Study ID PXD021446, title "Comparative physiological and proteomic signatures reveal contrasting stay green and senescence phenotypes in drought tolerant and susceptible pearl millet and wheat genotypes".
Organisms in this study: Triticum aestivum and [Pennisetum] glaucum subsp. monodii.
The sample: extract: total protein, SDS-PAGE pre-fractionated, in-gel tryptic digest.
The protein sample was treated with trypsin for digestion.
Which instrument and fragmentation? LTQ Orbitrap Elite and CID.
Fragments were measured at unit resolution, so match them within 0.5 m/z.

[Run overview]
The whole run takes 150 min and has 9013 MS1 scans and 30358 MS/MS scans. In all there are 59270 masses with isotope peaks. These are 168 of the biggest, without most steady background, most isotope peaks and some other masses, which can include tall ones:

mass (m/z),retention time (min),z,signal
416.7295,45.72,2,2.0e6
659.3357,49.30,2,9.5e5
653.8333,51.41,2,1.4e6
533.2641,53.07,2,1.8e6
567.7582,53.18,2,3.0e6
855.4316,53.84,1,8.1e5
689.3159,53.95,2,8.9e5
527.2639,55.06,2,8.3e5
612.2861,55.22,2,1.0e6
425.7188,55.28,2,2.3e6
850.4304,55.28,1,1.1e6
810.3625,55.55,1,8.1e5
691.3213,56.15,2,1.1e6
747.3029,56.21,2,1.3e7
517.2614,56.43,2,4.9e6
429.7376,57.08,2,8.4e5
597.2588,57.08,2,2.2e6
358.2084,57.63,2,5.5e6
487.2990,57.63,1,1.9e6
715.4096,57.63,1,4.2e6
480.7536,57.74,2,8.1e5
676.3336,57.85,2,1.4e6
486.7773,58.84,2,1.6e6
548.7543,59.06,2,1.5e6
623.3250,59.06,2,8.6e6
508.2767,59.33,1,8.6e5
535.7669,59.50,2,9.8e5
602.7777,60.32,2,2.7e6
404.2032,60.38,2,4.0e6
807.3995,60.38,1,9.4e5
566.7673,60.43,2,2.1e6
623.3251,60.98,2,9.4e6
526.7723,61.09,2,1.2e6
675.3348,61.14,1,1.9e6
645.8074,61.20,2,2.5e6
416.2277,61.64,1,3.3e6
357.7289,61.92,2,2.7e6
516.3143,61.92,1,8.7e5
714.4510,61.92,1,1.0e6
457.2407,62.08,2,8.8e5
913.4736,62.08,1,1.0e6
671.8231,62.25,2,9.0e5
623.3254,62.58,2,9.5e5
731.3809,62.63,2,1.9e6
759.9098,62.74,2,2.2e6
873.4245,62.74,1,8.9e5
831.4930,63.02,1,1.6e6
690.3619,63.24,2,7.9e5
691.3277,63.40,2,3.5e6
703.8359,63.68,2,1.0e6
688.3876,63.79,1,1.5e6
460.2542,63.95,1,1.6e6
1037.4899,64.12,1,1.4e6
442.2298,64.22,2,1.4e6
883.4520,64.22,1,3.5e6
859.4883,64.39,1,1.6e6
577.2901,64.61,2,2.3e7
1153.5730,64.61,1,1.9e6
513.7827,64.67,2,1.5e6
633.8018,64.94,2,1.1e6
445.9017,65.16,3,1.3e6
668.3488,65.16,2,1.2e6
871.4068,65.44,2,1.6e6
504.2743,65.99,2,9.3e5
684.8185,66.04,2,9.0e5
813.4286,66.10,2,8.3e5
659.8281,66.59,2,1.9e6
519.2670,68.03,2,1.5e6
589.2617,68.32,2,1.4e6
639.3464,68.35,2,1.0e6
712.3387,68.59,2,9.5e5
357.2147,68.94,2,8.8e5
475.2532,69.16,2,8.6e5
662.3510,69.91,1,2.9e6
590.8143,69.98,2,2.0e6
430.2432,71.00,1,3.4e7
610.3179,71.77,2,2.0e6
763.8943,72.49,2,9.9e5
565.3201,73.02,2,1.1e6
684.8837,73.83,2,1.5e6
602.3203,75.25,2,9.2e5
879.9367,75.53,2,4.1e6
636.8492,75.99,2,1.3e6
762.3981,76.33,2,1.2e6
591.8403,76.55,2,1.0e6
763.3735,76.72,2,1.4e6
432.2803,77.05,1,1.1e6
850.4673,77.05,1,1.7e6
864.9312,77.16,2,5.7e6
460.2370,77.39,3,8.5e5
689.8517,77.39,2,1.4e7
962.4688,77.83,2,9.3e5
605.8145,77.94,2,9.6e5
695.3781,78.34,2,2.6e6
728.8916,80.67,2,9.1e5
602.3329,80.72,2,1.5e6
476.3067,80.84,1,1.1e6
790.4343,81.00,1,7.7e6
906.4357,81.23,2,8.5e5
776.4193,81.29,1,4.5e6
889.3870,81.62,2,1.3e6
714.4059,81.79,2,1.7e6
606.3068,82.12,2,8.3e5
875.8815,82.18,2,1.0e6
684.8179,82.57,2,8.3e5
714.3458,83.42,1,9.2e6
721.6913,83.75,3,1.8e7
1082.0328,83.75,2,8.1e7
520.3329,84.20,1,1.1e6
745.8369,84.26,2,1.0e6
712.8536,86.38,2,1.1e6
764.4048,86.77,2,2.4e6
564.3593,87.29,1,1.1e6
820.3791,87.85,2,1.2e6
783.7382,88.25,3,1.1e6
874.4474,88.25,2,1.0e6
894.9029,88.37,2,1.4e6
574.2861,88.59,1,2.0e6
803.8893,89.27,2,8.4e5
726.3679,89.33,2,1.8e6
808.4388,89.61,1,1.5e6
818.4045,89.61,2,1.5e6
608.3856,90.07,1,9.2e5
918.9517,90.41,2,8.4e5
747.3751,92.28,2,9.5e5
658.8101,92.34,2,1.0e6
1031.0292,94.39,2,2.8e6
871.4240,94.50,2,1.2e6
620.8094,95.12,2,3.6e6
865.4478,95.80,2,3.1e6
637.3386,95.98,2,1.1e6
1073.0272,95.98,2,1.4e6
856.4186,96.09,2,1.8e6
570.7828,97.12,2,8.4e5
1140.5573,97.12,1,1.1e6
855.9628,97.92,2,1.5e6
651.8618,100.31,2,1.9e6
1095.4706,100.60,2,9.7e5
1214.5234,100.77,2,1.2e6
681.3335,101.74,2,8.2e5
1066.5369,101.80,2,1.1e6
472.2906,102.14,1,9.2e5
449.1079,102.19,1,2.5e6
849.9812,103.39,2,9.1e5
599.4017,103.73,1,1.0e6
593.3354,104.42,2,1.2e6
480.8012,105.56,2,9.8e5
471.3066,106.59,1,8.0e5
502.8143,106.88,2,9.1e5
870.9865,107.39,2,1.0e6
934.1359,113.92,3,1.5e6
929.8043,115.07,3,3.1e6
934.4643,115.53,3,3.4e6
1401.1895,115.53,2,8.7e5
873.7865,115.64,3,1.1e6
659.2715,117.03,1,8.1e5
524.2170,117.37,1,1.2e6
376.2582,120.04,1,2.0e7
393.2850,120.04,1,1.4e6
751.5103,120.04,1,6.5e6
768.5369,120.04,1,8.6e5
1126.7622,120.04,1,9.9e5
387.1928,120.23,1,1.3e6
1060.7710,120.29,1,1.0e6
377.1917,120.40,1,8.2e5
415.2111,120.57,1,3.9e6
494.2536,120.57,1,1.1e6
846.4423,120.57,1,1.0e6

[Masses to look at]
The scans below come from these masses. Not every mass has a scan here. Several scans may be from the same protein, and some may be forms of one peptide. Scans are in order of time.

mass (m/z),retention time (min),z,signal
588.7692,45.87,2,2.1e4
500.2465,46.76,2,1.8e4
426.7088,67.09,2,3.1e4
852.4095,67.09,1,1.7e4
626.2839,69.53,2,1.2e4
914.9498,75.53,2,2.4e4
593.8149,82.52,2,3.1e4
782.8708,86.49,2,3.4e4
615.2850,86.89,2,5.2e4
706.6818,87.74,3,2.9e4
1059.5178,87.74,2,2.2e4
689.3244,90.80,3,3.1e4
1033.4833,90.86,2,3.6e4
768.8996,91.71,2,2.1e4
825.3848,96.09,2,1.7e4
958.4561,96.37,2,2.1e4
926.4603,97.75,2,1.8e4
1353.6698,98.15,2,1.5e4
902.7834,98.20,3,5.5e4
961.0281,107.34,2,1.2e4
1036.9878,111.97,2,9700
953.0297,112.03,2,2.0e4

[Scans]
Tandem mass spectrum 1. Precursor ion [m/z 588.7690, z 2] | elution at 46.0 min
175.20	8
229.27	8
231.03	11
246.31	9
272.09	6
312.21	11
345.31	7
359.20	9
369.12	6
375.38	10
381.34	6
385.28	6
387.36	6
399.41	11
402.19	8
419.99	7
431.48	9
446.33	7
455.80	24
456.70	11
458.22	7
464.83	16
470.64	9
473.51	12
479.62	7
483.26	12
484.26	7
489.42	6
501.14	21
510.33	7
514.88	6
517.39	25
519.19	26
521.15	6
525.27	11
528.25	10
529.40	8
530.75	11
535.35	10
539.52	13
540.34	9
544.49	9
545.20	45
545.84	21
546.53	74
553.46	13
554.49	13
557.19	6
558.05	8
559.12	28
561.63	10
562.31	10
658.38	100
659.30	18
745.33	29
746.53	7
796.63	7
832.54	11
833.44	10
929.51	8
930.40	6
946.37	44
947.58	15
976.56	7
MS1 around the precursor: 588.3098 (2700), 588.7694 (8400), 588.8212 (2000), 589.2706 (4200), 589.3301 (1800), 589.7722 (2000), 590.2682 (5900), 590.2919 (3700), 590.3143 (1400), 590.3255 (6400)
Fragment ions:
175.20 y1 +R
446.33 y4 +AEA
658.38 y6 +PD
745.33 y7 +S
946.37 y9 +NS
231.03 b2 +MV
519.19 b5 +NSS
272.09 y5-H2O^2
501.14 b5-H2O
659.30 y6 13C
746.53 y7 13C
Candidate: MVNSSPDAEAR, probability 99%
From: MHD domain-containing protein (CAMPLR22A2D_LOCUS144, A0A9R1JDG9, Triticum aestivum)

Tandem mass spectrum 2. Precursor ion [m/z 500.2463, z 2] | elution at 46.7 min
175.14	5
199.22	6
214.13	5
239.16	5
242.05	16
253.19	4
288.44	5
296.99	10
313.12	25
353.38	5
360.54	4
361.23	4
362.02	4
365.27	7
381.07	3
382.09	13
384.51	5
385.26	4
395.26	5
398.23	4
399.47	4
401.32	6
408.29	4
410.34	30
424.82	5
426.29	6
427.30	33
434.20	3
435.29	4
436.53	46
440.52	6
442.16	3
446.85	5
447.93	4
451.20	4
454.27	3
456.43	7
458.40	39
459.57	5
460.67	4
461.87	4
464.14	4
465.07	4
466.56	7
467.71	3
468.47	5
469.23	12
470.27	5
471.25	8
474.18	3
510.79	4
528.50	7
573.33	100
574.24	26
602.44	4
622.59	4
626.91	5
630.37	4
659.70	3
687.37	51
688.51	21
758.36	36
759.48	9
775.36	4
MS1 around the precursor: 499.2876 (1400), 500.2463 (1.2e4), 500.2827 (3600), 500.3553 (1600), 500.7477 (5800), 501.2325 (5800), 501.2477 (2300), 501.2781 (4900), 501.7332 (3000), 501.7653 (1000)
Fragment ions:
175.14 y1 +R
361.23 y3 +EG
573.33 y5 +PD
687.37 y6 +N
758.36 y7 +A
436.53 y8^2 +I
242.05 b3 +GAI
313.12 b4 +A
427.30 b5 +N
574.24 y5 13C
688.51 y6 13C
759.48 y7 13C
Candidate: GAIANPDEGR, probability 99%
From: Glucose-6-phosphate isomerase (CFC21_072000, A0A9R1KTM5, Triticum aestivum)

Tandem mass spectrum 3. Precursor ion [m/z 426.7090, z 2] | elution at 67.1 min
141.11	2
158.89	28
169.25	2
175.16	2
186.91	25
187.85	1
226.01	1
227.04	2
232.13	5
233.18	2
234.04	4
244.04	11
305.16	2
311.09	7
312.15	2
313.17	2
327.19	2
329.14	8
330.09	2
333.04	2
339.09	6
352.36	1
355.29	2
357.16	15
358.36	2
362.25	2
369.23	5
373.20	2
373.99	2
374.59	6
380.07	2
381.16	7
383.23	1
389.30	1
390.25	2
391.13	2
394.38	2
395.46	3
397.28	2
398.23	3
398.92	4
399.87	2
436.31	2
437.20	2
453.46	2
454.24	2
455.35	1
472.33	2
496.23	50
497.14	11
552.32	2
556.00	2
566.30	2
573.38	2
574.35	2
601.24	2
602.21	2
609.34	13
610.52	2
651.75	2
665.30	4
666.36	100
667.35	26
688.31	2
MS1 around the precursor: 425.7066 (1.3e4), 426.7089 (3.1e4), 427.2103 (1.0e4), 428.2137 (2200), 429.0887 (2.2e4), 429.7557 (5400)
Fragment ions:
234.04 y2 +SK
381.16 y3 +F
496.23 y4 +D
609.34 y5 +L
666.36 y6 +G
369.23 y7^2 +A
186.91 b2 +DA
244.04 b3 +G
357.16 b4 +L
339.09 b4-H2O
454.24 b5-H2O
329.14 a4
358.36 b4 13C
497.14 y4 13C
610.52 y5 13C
667.35 y6 13C
Candidate: DAGLDFSK, probability 99%
From: Glucose-6-phosphate isomerase (CFC21_072000, A0A9R1KTM5, Triticum aestivum)

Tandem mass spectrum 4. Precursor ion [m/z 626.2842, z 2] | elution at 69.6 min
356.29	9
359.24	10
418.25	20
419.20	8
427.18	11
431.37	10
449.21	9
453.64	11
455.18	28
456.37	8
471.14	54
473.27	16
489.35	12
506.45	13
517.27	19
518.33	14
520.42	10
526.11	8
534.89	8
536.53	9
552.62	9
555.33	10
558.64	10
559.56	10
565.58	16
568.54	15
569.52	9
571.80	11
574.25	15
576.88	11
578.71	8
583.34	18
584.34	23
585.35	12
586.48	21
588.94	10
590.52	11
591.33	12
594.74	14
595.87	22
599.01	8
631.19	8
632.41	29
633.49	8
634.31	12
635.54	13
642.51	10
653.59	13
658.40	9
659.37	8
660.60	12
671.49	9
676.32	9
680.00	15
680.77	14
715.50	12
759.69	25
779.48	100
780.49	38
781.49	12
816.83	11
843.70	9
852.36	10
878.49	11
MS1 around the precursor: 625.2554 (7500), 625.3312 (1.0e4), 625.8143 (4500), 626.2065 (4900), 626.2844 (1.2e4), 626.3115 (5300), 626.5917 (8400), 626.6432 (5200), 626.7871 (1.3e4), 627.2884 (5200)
Fragment ions:
418.25 y3 +QDR
517.27 y4 +V
632.41 y5 +D
779.48 y6 +F
878.49 y7 +V
473.27 b6
633.49 y5 13C
780.49 y6 13C
Candidate: SDGGGVFDVQDR, probability 90%
From: Phosphatidylinositol-specific phospholipase C X domain-containing protein (A0A3B6LK97, Triticum aestivum)

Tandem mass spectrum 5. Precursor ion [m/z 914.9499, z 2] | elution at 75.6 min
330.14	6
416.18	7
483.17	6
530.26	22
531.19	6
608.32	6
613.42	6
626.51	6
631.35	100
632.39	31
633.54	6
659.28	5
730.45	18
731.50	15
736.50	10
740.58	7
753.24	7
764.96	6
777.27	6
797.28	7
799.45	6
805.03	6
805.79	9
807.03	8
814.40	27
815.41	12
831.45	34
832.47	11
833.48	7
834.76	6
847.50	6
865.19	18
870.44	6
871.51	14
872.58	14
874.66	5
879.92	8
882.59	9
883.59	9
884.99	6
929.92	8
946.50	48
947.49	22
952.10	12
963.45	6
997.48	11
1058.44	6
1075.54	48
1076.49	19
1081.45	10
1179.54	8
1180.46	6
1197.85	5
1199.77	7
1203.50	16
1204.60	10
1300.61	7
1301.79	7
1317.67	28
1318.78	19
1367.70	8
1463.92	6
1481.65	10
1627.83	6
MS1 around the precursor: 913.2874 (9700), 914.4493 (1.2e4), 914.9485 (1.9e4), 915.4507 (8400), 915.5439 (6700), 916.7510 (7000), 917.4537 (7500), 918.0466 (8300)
Fragment ions:
416.18 y3 +QLR
530.26 y4 +N
631.35 y5 +T
730.45 y6 +V
831.45 y7 +T
946.50 y8 +D
1075.54 y9 +E
1203.50 y10 +Q
1317.67 y11 +N
659.28 y11^2
1627.83 y13 +FY
865.19 y14^2 +T
753.24 b6
997.48 b8 +ED
613.42 y5-H2O
1058.44 y9-NH3
1300.61 y11-NH3
330.14 b3-H2O
608.32 b5-NH3
1081.45 b9-NH3
1179.54 b10-H2O
483.17 a4
814.40 y7-NH3 or y13^2
531.19 y4 13C
632.39 y5 13C
832.47 y7 13C
947.49 y8 13C
1076.49 y9 13C
1204.60 y10 13C
1318.78 y11 13C
Candidate: VTFYNQEDTVTNQLR isolated at M+1, probability 99%
From: Phosphatidylinositol-specific phospholipase C X domain-containing protein (A0A3B6LK97, Triticum aestivum)

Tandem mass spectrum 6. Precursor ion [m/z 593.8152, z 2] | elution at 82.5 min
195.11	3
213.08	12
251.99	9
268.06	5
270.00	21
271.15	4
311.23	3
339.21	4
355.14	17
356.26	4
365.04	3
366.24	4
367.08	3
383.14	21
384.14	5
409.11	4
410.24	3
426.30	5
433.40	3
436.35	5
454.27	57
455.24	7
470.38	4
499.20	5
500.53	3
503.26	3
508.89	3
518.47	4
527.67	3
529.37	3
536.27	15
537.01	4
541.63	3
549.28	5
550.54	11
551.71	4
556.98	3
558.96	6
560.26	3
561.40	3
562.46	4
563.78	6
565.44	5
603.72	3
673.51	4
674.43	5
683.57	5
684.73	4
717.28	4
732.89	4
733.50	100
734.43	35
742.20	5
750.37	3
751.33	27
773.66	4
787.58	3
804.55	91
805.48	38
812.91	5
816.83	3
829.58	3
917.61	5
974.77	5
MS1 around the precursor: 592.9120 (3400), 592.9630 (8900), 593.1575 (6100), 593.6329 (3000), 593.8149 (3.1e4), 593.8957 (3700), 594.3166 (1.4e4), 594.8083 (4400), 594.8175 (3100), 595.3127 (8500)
Fragment ions:
733.50 y6
804.55 y7 +A
917.61 y8 +L
536.27 y10^2 +PG
213.08 b2 +DP
270.00 b3 +G
383.14 b4 +L
454.27 b5 +A
195.11 b2-H2O
251.99 b3-H2O
436.35 b5-H2O
355.14 a4
384.14 b4 13C
455.24 b5 13C
734.43 y6 13C
805.48 y7 13C
Candidate: DPGLAPNSFLR, probability 99%
From: Glucose-6-phosphate isomerase (CFC21_072000, A0A9R1KTM5, Triticum aestivum)

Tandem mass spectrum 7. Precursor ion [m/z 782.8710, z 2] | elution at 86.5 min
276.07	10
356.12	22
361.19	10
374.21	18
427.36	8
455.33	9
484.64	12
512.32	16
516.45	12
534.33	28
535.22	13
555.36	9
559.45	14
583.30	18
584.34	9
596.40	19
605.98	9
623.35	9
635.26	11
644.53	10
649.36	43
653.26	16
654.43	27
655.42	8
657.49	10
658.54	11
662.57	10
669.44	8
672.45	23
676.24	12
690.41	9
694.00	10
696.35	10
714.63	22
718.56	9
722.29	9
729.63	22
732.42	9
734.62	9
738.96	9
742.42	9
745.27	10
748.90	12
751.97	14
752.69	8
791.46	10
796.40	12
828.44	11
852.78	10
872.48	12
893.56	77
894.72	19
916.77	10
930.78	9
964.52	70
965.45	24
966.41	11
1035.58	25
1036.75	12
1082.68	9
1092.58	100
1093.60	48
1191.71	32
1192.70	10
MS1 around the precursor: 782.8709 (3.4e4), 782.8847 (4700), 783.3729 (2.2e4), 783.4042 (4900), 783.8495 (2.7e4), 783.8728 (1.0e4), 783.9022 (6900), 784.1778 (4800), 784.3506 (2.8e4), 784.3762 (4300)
Fragment ions:
534.33 y4
649.36 y5 +D
893.56 y7 +LM
964.52 y8 +A
1035.58 y9 +A
1092.58 y10 +G
1191.71 y11 +V
596.40 y11^2
718.56 y13^2 +ML
374.21 b3 +EML
672.45 b7
455.33 b4-H2O
512.32 b5-H2O
583.30 b6-H2O
654.43 b7-H2O
535.22 y4 13C
584.34 b6-H2O 13C
655.42 b7-H2O 13C
894.72 y7 13C
965.45 y8 13C
1036.75 y9 13C
1093.60 y10 13C
1192.70 y11 13C
Candidate: EMLVGAALMDEETR, probability 99%
From: Glucose-6-phosphate isomerase (CFC21_072000, A0A9R1KTM5, Triticum aestivum)

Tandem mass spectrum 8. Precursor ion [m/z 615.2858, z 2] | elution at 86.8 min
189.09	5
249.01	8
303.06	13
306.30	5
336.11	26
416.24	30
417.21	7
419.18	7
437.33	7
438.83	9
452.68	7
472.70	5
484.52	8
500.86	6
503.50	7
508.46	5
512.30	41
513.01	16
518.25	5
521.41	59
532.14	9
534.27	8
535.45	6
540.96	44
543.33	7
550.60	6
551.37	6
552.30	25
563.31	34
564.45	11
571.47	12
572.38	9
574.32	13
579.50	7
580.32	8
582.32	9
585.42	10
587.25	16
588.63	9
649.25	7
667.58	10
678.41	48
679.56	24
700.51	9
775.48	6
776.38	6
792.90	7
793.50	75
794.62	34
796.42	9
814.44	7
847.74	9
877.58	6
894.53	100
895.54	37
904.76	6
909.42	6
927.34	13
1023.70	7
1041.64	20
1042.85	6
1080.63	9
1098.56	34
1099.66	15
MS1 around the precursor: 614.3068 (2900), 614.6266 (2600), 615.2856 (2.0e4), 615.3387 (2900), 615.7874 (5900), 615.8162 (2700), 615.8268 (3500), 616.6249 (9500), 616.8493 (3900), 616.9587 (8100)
Fragment ions:
303.06 y2 +QR
416.24 y3 +L
563.31 y4 +F
678.41 y5 +D
793.50 y6 +D
894.53 y7 +T
1041.64 y8 +F
521.41 y8^2
1098.56 y9 +G
189.09 b2 +MG
336.11 b3 +F
437.33 b4 +T
552.30 b5 +D
814.44 b7 +DF
927.34 b8 +L
775.48 y6-H2O
877.58 y7-NH3
438.83 y7-H2O^2
1080.63 y9-H2O
540.96 y9-H2O^2
419.18 b4-H2O
534.27 b5-H2O
649.25 b6-H2O
796.42 b7-H2O
909.42 b8-H2O
417.21 y3 13C
564.45 y4 13C
679.56 y5 13C
794.62 y6 13C
895.54 y7 13C
1099.66 y9 13C
Candidate: MGFTDDFLQR, probability 99%
From: a variant or close relative of Glucose-6-phosphate isomerase (CFC21_072000, A0A9R1KTM5, Triticum aestivum)

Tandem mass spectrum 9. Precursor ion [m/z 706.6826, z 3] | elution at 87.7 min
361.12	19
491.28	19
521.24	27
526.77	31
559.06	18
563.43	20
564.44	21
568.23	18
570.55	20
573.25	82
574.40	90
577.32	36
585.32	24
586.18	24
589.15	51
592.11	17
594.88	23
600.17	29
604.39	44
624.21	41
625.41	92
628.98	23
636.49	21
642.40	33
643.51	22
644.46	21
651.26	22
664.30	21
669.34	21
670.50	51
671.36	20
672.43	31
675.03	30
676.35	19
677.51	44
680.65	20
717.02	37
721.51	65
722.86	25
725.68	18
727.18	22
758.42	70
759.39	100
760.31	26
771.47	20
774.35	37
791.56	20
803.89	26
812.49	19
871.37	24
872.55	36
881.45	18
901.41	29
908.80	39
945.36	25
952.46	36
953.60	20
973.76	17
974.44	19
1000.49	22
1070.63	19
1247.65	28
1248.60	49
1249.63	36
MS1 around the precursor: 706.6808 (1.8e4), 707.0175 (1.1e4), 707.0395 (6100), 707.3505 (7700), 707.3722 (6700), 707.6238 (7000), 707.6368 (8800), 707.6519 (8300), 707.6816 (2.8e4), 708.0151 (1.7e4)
Fragment ions: nothing assigned
Candidate: unidentified

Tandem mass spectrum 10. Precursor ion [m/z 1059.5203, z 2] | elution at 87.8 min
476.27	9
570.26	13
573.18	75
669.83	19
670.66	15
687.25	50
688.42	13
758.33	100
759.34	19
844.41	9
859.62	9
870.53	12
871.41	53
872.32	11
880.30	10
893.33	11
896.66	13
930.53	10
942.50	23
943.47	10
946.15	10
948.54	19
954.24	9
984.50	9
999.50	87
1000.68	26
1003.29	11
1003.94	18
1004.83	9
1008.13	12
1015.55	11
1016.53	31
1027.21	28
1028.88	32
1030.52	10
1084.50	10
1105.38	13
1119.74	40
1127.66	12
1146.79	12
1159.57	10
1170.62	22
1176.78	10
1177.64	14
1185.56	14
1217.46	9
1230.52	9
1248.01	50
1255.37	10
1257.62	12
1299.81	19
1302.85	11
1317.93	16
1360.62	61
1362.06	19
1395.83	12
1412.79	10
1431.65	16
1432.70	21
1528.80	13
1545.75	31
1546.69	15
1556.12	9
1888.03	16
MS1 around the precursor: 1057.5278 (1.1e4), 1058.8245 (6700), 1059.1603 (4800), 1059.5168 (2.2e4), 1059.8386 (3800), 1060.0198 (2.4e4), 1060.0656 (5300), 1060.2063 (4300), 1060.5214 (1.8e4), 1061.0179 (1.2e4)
Compared with scan 2, the neutral mass is about 1118.55 Da heavier. The peaks in common include that scan's y5, y6 and y7. Shifted by that mass: scan 2's b3 to 1360.62 (b13 here), b4 to 1431.65 (b14 here), b5 to 1545.75 (b15 here).
Fragment ions:
476.27 y4
573.18 y5 +P
687.25 y6 +N
758.33 y7 +A
871.41 y8 +I
942.50 y9 +A
999.50 y10 +G
1170.62 y11 +K[Carbamyl]
1299.81 y12 +E
1412.79 y13 +L
948.54 b9
1119.74 b10 +K[Carbamyl]
1360.62 b13 +GAI
1431.65 b14 +A
1545.75 b15 +N
930.53 b9-H2O
1159.57 b11-NH3
1230.52 b12-NH3
1528.80 b15-NH3
759.34 y7 13C
872.32 y8 13C
943.47 y9 13C
1000.68 y10 13C
1546.69 b15 13C
Candidate: AFVAMGELEK[Carbamyl]GAIANPDEGR, probability 90%
From: Glucose-6-phosphate isomerase (CFC21_072000, A0A9R1KTM5, Triticum aestivum)

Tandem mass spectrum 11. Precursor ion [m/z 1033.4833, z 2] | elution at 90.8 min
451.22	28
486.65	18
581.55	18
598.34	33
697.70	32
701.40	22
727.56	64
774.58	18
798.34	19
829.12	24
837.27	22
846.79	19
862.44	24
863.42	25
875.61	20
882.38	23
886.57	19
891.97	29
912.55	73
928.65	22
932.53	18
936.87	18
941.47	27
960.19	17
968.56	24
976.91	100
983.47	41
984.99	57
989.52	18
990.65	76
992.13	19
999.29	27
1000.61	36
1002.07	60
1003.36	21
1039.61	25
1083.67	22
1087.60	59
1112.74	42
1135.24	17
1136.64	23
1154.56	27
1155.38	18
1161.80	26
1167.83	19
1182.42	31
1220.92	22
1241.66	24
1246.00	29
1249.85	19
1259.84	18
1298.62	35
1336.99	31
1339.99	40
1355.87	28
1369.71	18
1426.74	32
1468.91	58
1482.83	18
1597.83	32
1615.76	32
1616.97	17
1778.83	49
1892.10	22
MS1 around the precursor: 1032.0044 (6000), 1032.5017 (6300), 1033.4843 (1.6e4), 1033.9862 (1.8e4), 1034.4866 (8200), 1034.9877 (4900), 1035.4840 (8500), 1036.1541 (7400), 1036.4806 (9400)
Fragment ions:
598.34 y4
727.56 y5 +E
798.34 y6 +A
912.55 y8 +GG
983.47 y9 +A
1112.74 y10 +E
1241.66 y11 +E
1298.62 y12 +G
1369.71 y13 +A
1426.74 y14 +G
1597.83 y16 +GN
863.42 y18^2 +GA
891.97 y19^2 +G
941.47 y20^2 +V
976.91 y21^2 +A
697.70 b9
1083.67 b13
1154.56 b14 +A
1468.91 b18
1615.76 b19 +F
1778.83 b20 +Y
1892.10 b21 +L
1136.64 b14-H2O
451.22 y3 or b6-H2O
1155.38 b14 13C
Candidate: [Acetyl]-AAVGGAGNGAGEEAGGAEFYLR, probability 99%
From: Uncharacterized protein (LOC123167633, A0A1D6BIN9, Triticum aestivum)

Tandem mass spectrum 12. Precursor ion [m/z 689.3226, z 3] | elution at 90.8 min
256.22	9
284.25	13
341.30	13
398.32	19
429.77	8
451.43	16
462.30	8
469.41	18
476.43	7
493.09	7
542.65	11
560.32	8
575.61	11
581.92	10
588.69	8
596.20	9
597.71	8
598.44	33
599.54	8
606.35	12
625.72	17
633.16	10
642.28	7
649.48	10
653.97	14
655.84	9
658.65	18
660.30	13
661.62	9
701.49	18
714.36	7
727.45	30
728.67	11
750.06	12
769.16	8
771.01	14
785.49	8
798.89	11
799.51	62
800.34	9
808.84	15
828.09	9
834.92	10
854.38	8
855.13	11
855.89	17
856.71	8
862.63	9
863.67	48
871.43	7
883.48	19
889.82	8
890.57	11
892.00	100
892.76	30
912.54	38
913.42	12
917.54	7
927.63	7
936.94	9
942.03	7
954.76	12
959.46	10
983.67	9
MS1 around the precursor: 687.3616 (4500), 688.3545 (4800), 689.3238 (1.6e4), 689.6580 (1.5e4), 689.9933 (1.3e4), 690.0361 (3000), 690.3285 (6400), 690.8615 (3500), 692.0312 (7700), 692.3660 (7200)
Same neutral mass as scan 11, at another charge and at about the same time. The peaks in common include scan 11's y4, y5, y8, y9, y18^2 and y19^2.
Fragment ions:
451.43 y3 +YLR
598.44 y4 +F
727.45 y5 +E
912.54 y8 +GGA
983.67 y9 +A
771.01 y15^2
799.51 y16^2 +G
834.92 y17^2 +A
863.67 y18^2 +G
892.00 y19^2 +G
284.25 b3 +[Acetyl]-AAV
341.30 b4 +G
398.32 b5 +G
469.41 b6 +A
542.65 b13^2
606.35 b15^2 +AG
256.22 a3
599.54 y4 13C
913.42 y8 13C
Candidate: [Acetyl]-AAVGGAGNGAGEEAGGAEFYLR, probability 99%
From: Uncharacterized protein (LOC123167633, A0A1D6BIN9, Triticum aestivum)

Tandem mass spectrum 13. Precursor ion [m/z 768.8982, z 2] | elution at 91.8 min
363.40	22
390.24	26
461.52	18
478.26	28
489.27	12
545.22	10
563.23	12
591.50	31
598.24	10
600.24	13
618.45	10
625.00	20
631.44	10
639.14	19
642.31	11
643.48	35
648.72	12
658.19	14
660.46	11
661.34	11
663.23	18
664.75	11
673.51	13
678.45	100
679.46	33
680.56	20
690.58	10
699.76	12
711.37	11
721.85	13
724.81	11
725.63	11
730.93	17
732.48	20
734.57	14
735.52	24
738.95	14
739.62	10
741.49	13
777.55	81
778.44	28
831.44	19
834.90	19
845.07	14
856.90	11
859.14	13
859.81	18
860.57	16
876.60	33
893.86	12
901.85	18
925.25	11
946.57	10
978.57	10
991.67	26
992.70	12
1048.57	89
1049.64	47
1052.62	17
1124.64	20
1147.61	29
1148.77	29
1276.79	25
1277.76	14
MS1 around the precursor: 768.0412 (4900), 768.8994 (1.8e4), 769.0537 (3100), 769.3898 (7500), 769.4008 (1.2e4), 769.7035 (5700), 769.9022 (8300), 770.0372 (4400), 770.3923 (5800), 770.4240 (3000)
Fragment ions:
363.40 y3 +TSR
478.26 y4 +D
591.50 y5 +L
678.45 y6 +S
777.55 y7 +V
876.60 y8 +V
991.67 y9 +D
1048.57 y10 +G
1147.61 y11 +V
1276.79 y12 +E
639.14 y12^2
390.24 b3 +IFE
489.27 b4 +V
661.34 b6 +GD
946.57 b9 +VVS
660.46 y6-H2O
643.48 b6-H2O
679.46 y6 13C
778.44 y7 13C
992.70 y9 13C
1049.64 y10 13C
1277.76 y12 13C
Candidate: IFEVGDVVSLDTSR, probability 99%
From: phenylalanine--tRNA ligase (LOC123119880, A0A3B6MLK7, Triticum aestivum)

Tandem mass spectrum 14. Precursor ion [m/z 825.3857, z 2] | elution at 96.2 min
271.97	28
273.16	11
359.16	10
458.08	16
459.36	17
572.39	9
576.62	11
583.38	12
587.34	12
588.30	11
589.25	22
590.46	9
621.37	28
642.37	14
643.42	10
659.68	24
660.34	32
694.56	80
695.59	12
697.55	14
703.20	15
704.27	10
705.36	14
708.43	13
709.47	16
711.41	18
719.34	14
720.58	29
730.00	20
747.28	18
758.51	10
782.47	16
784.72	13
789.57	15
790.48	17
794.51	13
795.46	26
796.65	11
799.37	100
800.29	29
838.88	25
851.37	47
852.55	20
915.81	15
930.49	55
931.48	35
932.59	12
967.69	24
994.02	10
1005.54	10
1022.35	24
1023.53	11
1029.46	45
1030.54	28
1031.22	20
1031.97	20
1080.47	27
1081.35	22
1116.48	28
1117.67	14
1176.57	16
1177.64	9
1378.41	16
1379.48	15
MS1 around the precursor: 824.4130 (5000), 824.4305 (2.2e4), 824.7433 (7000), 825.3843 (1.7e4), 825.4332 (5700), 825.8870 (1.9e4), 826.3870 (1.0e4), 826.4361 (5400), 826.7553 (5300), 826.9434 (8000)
Fragment ions:
271.97 y2 +PR
587.34 y5 +LSD
799.37 y7 +PD
930.49 y8 +M
1029.46 y9 +V
694.56 y12^2 +PNF
621.37 b5
720.58 b6 +V
851.37 b7 +M
1378.41 b12
703.20 b6-NH3
1176.57 y10 or b10
800.29 y7 13C
852.55 b7 13C
931.48 y8 13C
1030.54 y9 13C
1379.48 b12 13C
Candidate: FDPNFVMPDLSDPR, probability 99%
From: mRNA decay factor PAT1 domain-containing protein (LOC123112877, A0A3B6LR73, Triticum aestivum)

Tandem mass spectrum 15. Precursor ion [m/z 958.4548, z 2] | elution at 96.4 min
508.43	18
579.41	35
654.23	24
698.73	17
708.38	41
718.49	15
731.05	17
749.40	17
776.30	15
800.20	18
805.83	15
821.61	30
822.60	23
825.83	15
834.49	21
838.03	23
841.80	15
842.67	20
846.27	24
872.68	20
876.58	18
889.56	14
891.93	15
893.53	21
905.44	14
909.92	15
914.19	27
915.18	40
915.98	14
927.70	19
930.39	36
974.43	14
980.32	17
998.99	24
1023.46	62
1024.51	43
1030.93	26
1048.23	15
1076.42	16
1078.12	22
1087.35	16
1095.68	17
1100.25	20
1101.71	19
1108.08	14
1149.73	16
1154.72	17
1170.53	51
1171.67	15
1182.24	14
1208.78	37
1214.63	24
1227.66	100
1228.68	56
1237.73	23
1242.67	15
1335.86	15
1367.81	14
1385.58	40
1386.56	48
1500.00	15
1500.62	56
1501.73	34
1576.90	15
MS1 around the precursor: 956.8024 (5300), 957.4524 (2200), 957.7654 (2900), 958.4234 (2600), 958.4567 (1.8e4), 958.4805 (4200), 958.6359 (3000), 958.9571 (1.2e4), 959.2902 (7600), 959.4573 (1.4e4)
Fragment ions:
508.43 y4
579.41 y5 +A
708.38 y6 +E
821.61 y7 +L
1023.46 y9 +SD
1170.53 y10 +F
1227.66 y11 +G
1385.58 y13 +GT
1500.62 y14 +D
893.53 b9
980.32 b10 +S
1208.78 b12 +DL
718.49 a8
1024.51 y9 13C
1171.67 y10 13C
1228.68 y11 13C
1501.73 y14 13C
Candidate: TSNIDGTGFSDLEASVFR, probability 99%
From: J domain-containing protein (CFC21_011092, A0A9R1DLL8, Triticum aestivum)

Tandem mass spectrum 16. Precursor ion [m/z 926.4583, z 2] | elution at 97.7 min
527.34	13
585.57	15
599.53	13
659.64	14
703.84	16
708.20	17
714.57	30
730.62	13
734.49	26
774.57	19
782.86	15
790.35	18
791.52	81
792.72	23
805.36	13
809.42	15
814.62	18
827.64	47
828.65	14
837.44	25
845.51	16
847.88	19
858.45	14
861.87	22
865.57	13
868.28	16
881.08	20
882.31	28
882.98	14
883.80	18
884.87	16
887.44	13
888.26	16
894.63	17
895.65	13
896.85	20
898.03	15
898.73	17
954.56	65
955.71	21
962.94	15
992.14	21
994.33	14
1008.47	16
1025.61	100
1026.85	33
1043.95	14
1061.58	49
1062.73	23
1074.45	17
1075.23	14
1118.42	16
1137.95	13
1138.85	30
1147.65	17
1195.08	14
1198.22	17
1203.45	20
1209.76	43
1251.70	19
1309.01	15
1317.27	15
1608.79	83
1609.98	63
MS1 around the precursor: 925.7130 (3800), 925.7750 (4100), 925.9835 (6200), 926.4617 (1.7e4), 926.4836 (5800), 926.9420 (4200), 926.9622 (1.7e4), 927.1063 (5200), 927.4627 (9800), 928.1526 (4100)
Fragment ions:
734.49 y6
791.52 y7 +G
954.56 y8 +Y
1025.61 y9 +A
1209.76 y11 +AI
714.57 b7
827.64 b8 +I
1061.58 b10 +AY
1608.79 b15
809.42 b8-H2O
792.72 y7 13C
828.65 b8 13C
955.71 y8 13C
1062.73 b10 13C
1609.98 b15 13C
Candidate: DLAEDVAIAYGYNNVPK, probability 99%
From: phenylalanine--tRNA ligase (LOC123119880, A0A3B6MLK7, Triticum aestivum)

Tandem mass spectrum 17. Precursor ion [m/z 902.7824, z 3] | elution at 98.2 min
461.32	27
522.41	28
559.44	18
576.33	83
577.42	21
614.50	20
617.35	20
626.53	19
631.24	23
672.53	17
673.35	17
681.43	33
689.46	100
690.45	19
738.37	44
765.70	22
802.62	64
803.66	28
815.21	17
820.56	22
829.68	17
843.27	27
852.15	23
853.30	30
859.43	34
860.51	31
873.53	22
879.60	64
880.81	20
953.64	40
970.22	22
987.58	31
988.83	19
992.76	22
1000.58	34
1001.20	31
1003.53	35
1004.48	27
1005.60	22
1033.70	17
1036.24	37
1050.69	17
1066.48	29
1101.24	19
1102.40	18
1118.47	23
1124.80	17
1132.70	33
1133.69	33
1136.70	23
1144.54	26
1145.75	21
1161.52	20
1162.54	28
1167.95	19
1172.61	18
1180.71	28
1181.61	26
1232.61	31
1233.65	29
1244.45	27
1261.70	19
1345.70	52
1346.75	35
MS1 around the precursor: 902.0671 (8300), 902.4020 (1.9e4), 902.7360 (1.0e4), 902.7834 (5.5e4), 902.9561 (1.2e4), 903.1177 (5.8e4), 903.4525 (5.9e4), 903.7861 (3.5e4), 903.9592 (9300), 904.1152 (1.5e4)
Fragment ions:
461.32 y4
576.33 y5 +D
689.46 y6 +L
802.62 y7 +L
1003.53 y9 +NS
1132.70 y10 +E
681.43 y12^2 +TQ
738.37 y13^2 +I
1001.20 y18^2
1118.47 y20^2 +FS
1161.52 b11
1232.61 b12 +A
1345.70 b13 +I
1180.71 b22^2
859.43 b8-H2O
1144.54 b11-NH3
577.42 y5 13C
690.45 y6 13C
803.66 y7 13C
1004.48 y9 13C
1233.65 b12 13C
1346.75 b13 13C
Candidate: DAGLDFSK[Carbamyl]QGVAITQENSLLDNTAR, probability 90%
From: Glucose-6-phosphate isomerase (CFC21_072000, A0A9R1KTM5, Triticum aestivum)

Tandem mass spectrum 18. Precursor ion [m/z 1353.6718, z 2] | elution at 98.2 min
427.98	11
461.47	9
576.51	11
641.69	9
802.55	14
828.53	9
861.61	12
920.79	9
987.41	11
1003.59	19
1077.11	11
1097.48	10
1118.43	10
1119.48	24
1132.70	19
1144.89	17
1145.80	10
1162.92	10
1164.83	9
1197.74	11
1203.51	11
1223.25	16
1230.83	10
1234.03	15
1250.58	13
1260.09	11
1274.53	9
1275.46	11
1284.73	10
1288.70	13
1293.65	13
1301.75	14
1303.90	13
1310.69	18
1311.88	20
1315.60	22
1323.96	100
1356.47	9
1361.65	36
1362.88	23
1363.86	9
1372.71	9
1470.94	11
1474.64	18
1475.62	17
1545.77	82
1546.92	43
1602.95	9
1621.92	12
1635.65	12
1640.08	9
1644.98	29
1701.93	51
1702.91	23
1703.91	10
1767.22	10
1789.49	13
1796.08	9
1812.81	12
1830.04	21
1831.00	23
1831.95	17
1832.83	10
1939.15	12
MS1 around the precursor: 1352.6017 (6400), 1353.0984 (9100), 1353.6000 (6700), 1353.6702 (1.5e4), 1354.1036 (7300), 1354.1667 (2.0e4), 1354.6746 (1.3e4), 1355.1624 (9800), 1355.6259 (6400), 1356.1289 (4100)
Same neutral mass as scan 17, at another charge and at about the same time. A modification may sit on another residue here, which would move the fragments between the two sites. The peaks in common include scan 17's y4, y5, y7, y9 and y10.
Fragment ions:
461.47 y4
576.51 y5 +D
802.55 y7 +LL
1003.59 y9 +NS
1132.70 y10 +E
1361.65 y12 +TQ
1474.64 y13 +I
1545.77 y14 +A
1644.98 y15 +V
1701.93 y16 +G
1830.04 y17 +Q
987.41 b9-H2O
1475.62 y13 13C
1546.92 y14 13C
1702.91 y16 13C
1831.00 y17 13C
Candidate: [Carbamyl]-DAGLDFSKQGVAITQENSLLDNTAR, probability 60%; alternatively DAGLDFSK[Carbamyl]QGVAITQENSLLDNTAR, probability 25%
From: Glucose-6-phosphate isomerase (CFC21_072000, A0A9R1KTM5, Triticum aestivum)

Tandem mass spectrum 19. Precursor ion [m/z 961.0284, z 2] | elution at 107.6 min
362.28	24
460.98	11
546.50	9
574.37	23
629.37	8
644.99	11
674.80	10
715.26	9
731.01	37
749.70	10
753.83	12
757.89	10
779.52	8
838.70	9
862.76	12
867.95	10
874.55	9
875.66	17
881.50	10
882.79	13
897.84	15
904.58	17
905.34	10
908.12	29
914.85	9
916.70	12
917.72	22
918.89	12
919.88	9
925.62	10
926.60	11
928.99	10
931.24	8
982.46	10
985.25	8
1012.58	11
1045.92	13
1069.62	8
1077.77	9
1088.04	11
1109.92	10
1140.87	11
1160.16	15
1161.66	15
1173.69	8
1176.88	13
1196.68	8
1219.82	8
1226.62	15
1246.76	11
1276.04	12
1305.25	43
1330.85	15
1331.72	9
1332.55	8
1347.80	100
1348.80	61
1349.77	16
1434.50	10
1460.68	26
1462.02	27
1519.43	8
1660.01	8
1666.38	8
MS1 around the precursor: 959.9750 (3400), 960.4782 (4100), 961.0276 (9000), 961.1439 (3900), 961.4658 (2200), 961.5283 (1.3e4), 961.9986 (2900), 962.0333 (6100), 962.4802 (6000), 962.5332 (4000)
Fragment ions: nothing assigned
Candidate: unassigned

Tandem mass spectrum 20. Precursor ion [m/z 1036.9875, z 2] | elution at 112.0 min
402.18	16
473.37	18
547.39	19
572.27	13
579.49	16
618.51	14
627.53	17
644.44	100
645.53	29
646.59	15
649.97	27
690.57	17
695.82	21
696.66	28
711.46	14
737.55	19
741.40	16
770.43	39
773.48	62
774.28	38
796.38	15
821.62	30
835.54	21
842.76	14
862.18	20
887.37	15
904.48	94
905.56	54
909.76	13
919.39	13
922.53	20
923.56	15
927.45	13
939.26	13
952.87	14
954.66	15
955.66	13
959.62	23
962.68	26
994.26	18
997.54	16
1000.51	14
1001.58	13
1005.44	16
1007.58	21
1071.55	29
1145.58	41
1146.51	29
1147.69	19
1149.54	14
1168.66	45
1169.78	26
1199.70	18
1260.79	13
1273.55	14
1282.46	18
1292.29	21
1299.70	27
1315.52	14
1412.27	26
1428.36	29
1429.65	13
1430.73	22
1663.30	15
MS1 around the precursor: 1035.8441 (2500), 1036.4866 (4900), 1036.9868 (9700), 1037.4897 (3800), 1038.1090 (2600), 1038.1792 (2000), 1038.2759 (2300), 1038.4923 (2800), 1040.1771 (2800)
Fragment ions:
547.39 y4
644.44 y5 +P
773.48 y6 +E
904.48 y7 +M
1145.58 y9 +LQ
927.45 b8
1168.66 b10 +LQ
1299.70 b11 +M
796.38 b7-H2O
645.53 y5 13C
774.28 y6 13C
905.56 y7 13C
1146.51 y9 13C
1169.78 b10 13C
Candidate: MGFTDDFLLQMEPLMQR isolated at M+1, probability 75%
From: Glucose-6-phosphate isomerase (CFC21_072000, A0A9R1KTM5, Triticum aestivum), if the peptide is right

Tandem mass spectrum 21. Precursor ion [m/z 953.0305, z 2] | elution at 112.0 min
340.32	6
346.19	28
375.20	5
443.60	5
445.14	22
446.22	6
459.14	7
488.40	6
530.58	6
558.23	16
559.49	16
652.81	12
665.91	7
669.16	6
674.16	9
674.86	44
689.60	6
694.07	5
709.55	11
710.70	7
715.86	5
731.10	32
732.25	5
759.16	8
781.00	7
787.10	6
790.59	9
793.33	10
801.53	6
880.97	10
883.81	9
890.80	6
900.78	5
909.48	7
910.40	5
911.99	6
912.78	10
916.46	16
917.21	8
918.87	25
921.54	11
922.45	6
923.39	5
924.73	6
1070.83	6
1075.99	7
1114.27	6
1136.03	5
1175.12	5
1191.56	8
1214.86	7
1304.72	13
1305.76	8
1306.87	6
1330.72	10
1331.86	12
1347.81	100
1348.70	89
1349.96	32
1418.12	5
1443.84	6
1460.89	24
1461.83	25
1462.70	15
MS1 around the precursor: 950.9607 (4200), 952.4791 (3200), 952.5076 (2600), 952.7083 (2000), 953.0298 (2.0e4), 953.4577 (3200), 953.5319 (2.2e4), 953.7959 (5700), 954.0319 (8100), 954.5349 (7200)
Fragment ions:
375.20 y3 +LSR
488.40 y4 +L
801.53 y7 +SLL
916.46 y8 +D
1347.81 y11 +PYK[Carbamyl]
674.86 y11^2
1460.89 y12 +L
731.10 y12^2
346.19 b3 +DMV
445.14 b4 +V
558.23 b5 +L
1191.56 b10
1304.72 b11 +L
652.81 b11^2
709.55 b12^2 +L
1330.72 y11-NH3
1443.84 y12-NH3
790.59 a7
446.22 b4 13C
1305.76 b11 13C
1348.70 y11 13C
1461.83 y12 13C
Candidate: DMVVLPYK[Carbamyl]DSLLLLSR, probability 85%
From: Glucose-6-phosphate isomerase (CFC21_072000, A0A9R1KTM5, Triticum aestivum)

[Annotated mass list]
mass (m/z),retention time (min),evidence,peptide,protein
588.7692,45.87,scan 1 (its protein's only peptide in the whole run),MVNSSPDAEAR,MHD domain-containing protein (A0A9R1JDG9) (rests on one peptide)
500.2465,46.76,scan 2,GAIANPDEGR,Glucose-6-phosphate isomerase (A0A9R1KTM5)
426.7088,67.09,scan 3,DAGLDFSK,Glucose-6-phosphate isomerase (A0A9R1KTM5)
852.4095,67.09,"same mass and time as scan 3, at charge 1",DAGLDFSK,Glucose-6-phosphate isomerase (A0A9R1KTM5)
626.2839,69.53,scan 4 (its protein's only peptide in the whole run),SDGGGVFDVQDR,Phosphatidylinositol-specific phospholipase C X domain-containing protein (A0A3B6LK97) (rests on one peptide)
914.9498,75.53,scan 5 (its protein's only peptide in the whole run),VTFYNQEDTVTNQLR isolated at M+1,Phosphatidylinositol-specific phospholipase C X domain-containing protein (A0A3B6LK97) (rests on one peptide)
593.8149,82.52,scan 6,DPGLAPNSFLR,Glucose-6-phosphate isomerase (A0A9R1KTM5)
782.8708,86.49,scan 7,EMLVGAALMDEETR,Glucose-6-phosphate isomerase (A0A9R1KTM5)
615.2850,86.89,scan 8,MGFTDDFLQR,a variant or close relative of Glucose-6-phosphate isomerase (A0A9R1KTM5)
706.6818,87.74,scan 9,unassigned,-
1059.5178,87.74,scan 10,AFVAMGELEK[Carbamyl]GAIANPDEGR,Glucose-6-phosphate isomerase (A0A9R1KTM5)
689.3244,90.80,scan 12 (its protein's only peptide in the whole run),[Acetyl]-AAVGGAGNGAGEEAGGAEFYLR,Uncharacterized protein (A0A1D6BIN9) (rests on one peptide)
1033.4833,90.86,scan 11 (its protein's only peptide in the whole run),[Acetyl]-AAVGGAGNGAGEEAGGAEFYLR,Uncharacterized protein (A0A1D6BIN9) (rests on one peptide)
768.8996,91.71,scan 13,IFEVGDVVSLDTSR,phenylalanine--tRNA ligase (A0A3B6MLK7)
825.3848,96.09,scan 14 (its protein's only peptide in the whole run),FDPNFVMPDLSDPR,mRNA decay factor PAT1 domain-containing protein (A0A3B6LR73) (rests on one peptide)
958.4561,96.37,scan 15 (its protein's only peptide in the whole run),TSNIDGTGFSDLEASVFR,J domain-containing protein (A0A9R1DLL8) (rests on one peptide)
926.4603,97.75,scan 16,DLAEDVAIAYGYNNVPK,phenylalanine--tRNA ligase (A0A3B6MLK7)
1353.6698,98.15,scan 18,[Carbamyl]-DAGLDFSKQGVAITQENSLLDNTAR (site uncertain),Glucose-6-phosphate isomerase (A0A9R1KTM5)
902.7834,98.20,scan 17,DAGLDFSK[Carbamyl]QGVAITQENSLLDNTAR,Glucose-6-phosphate isomerase (A0A9R1KTM5)
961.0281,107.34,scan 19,unassigned,-
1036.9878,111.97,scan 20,MGFTDDFLLQMEPLMQR isolated at M+1 (uncertain),"Glucose-6-phosphate isomerase (A0A9R1KTM5), if the peptide is right"
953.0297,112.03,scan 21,DMVVLPYK[Carbamyl]DSLLLLSR,Glucose-6-phosphate isomerase (A0A9R1KTM5)

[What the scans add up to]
- Scans 2, 3, 6, 7, 8, 10, 17, 18 and 21: 8 peptides of Glucose-6-phosphate isomerase (CFC21_072000, A0A9R1KTM5, Triticum aestivum) or of its close relatives. Scan 20 may belong here too.
- Scans 4 and 5: 2 peptides of Phosphatidylinositol-specific phospholipase C X domain-containing protein (A0A3B6LK97, Triticum aestivum). These scans cover residues 99-113 and 324-335 of its 440 residues.
- Scans 13 and 16: 2 peptides of phenylalanine--tRNA ligase (LOC123119880, A0A3B6MLK7, Triticum aestivum). These scans cover residues 368-384 and 479-492 of its 595 residues.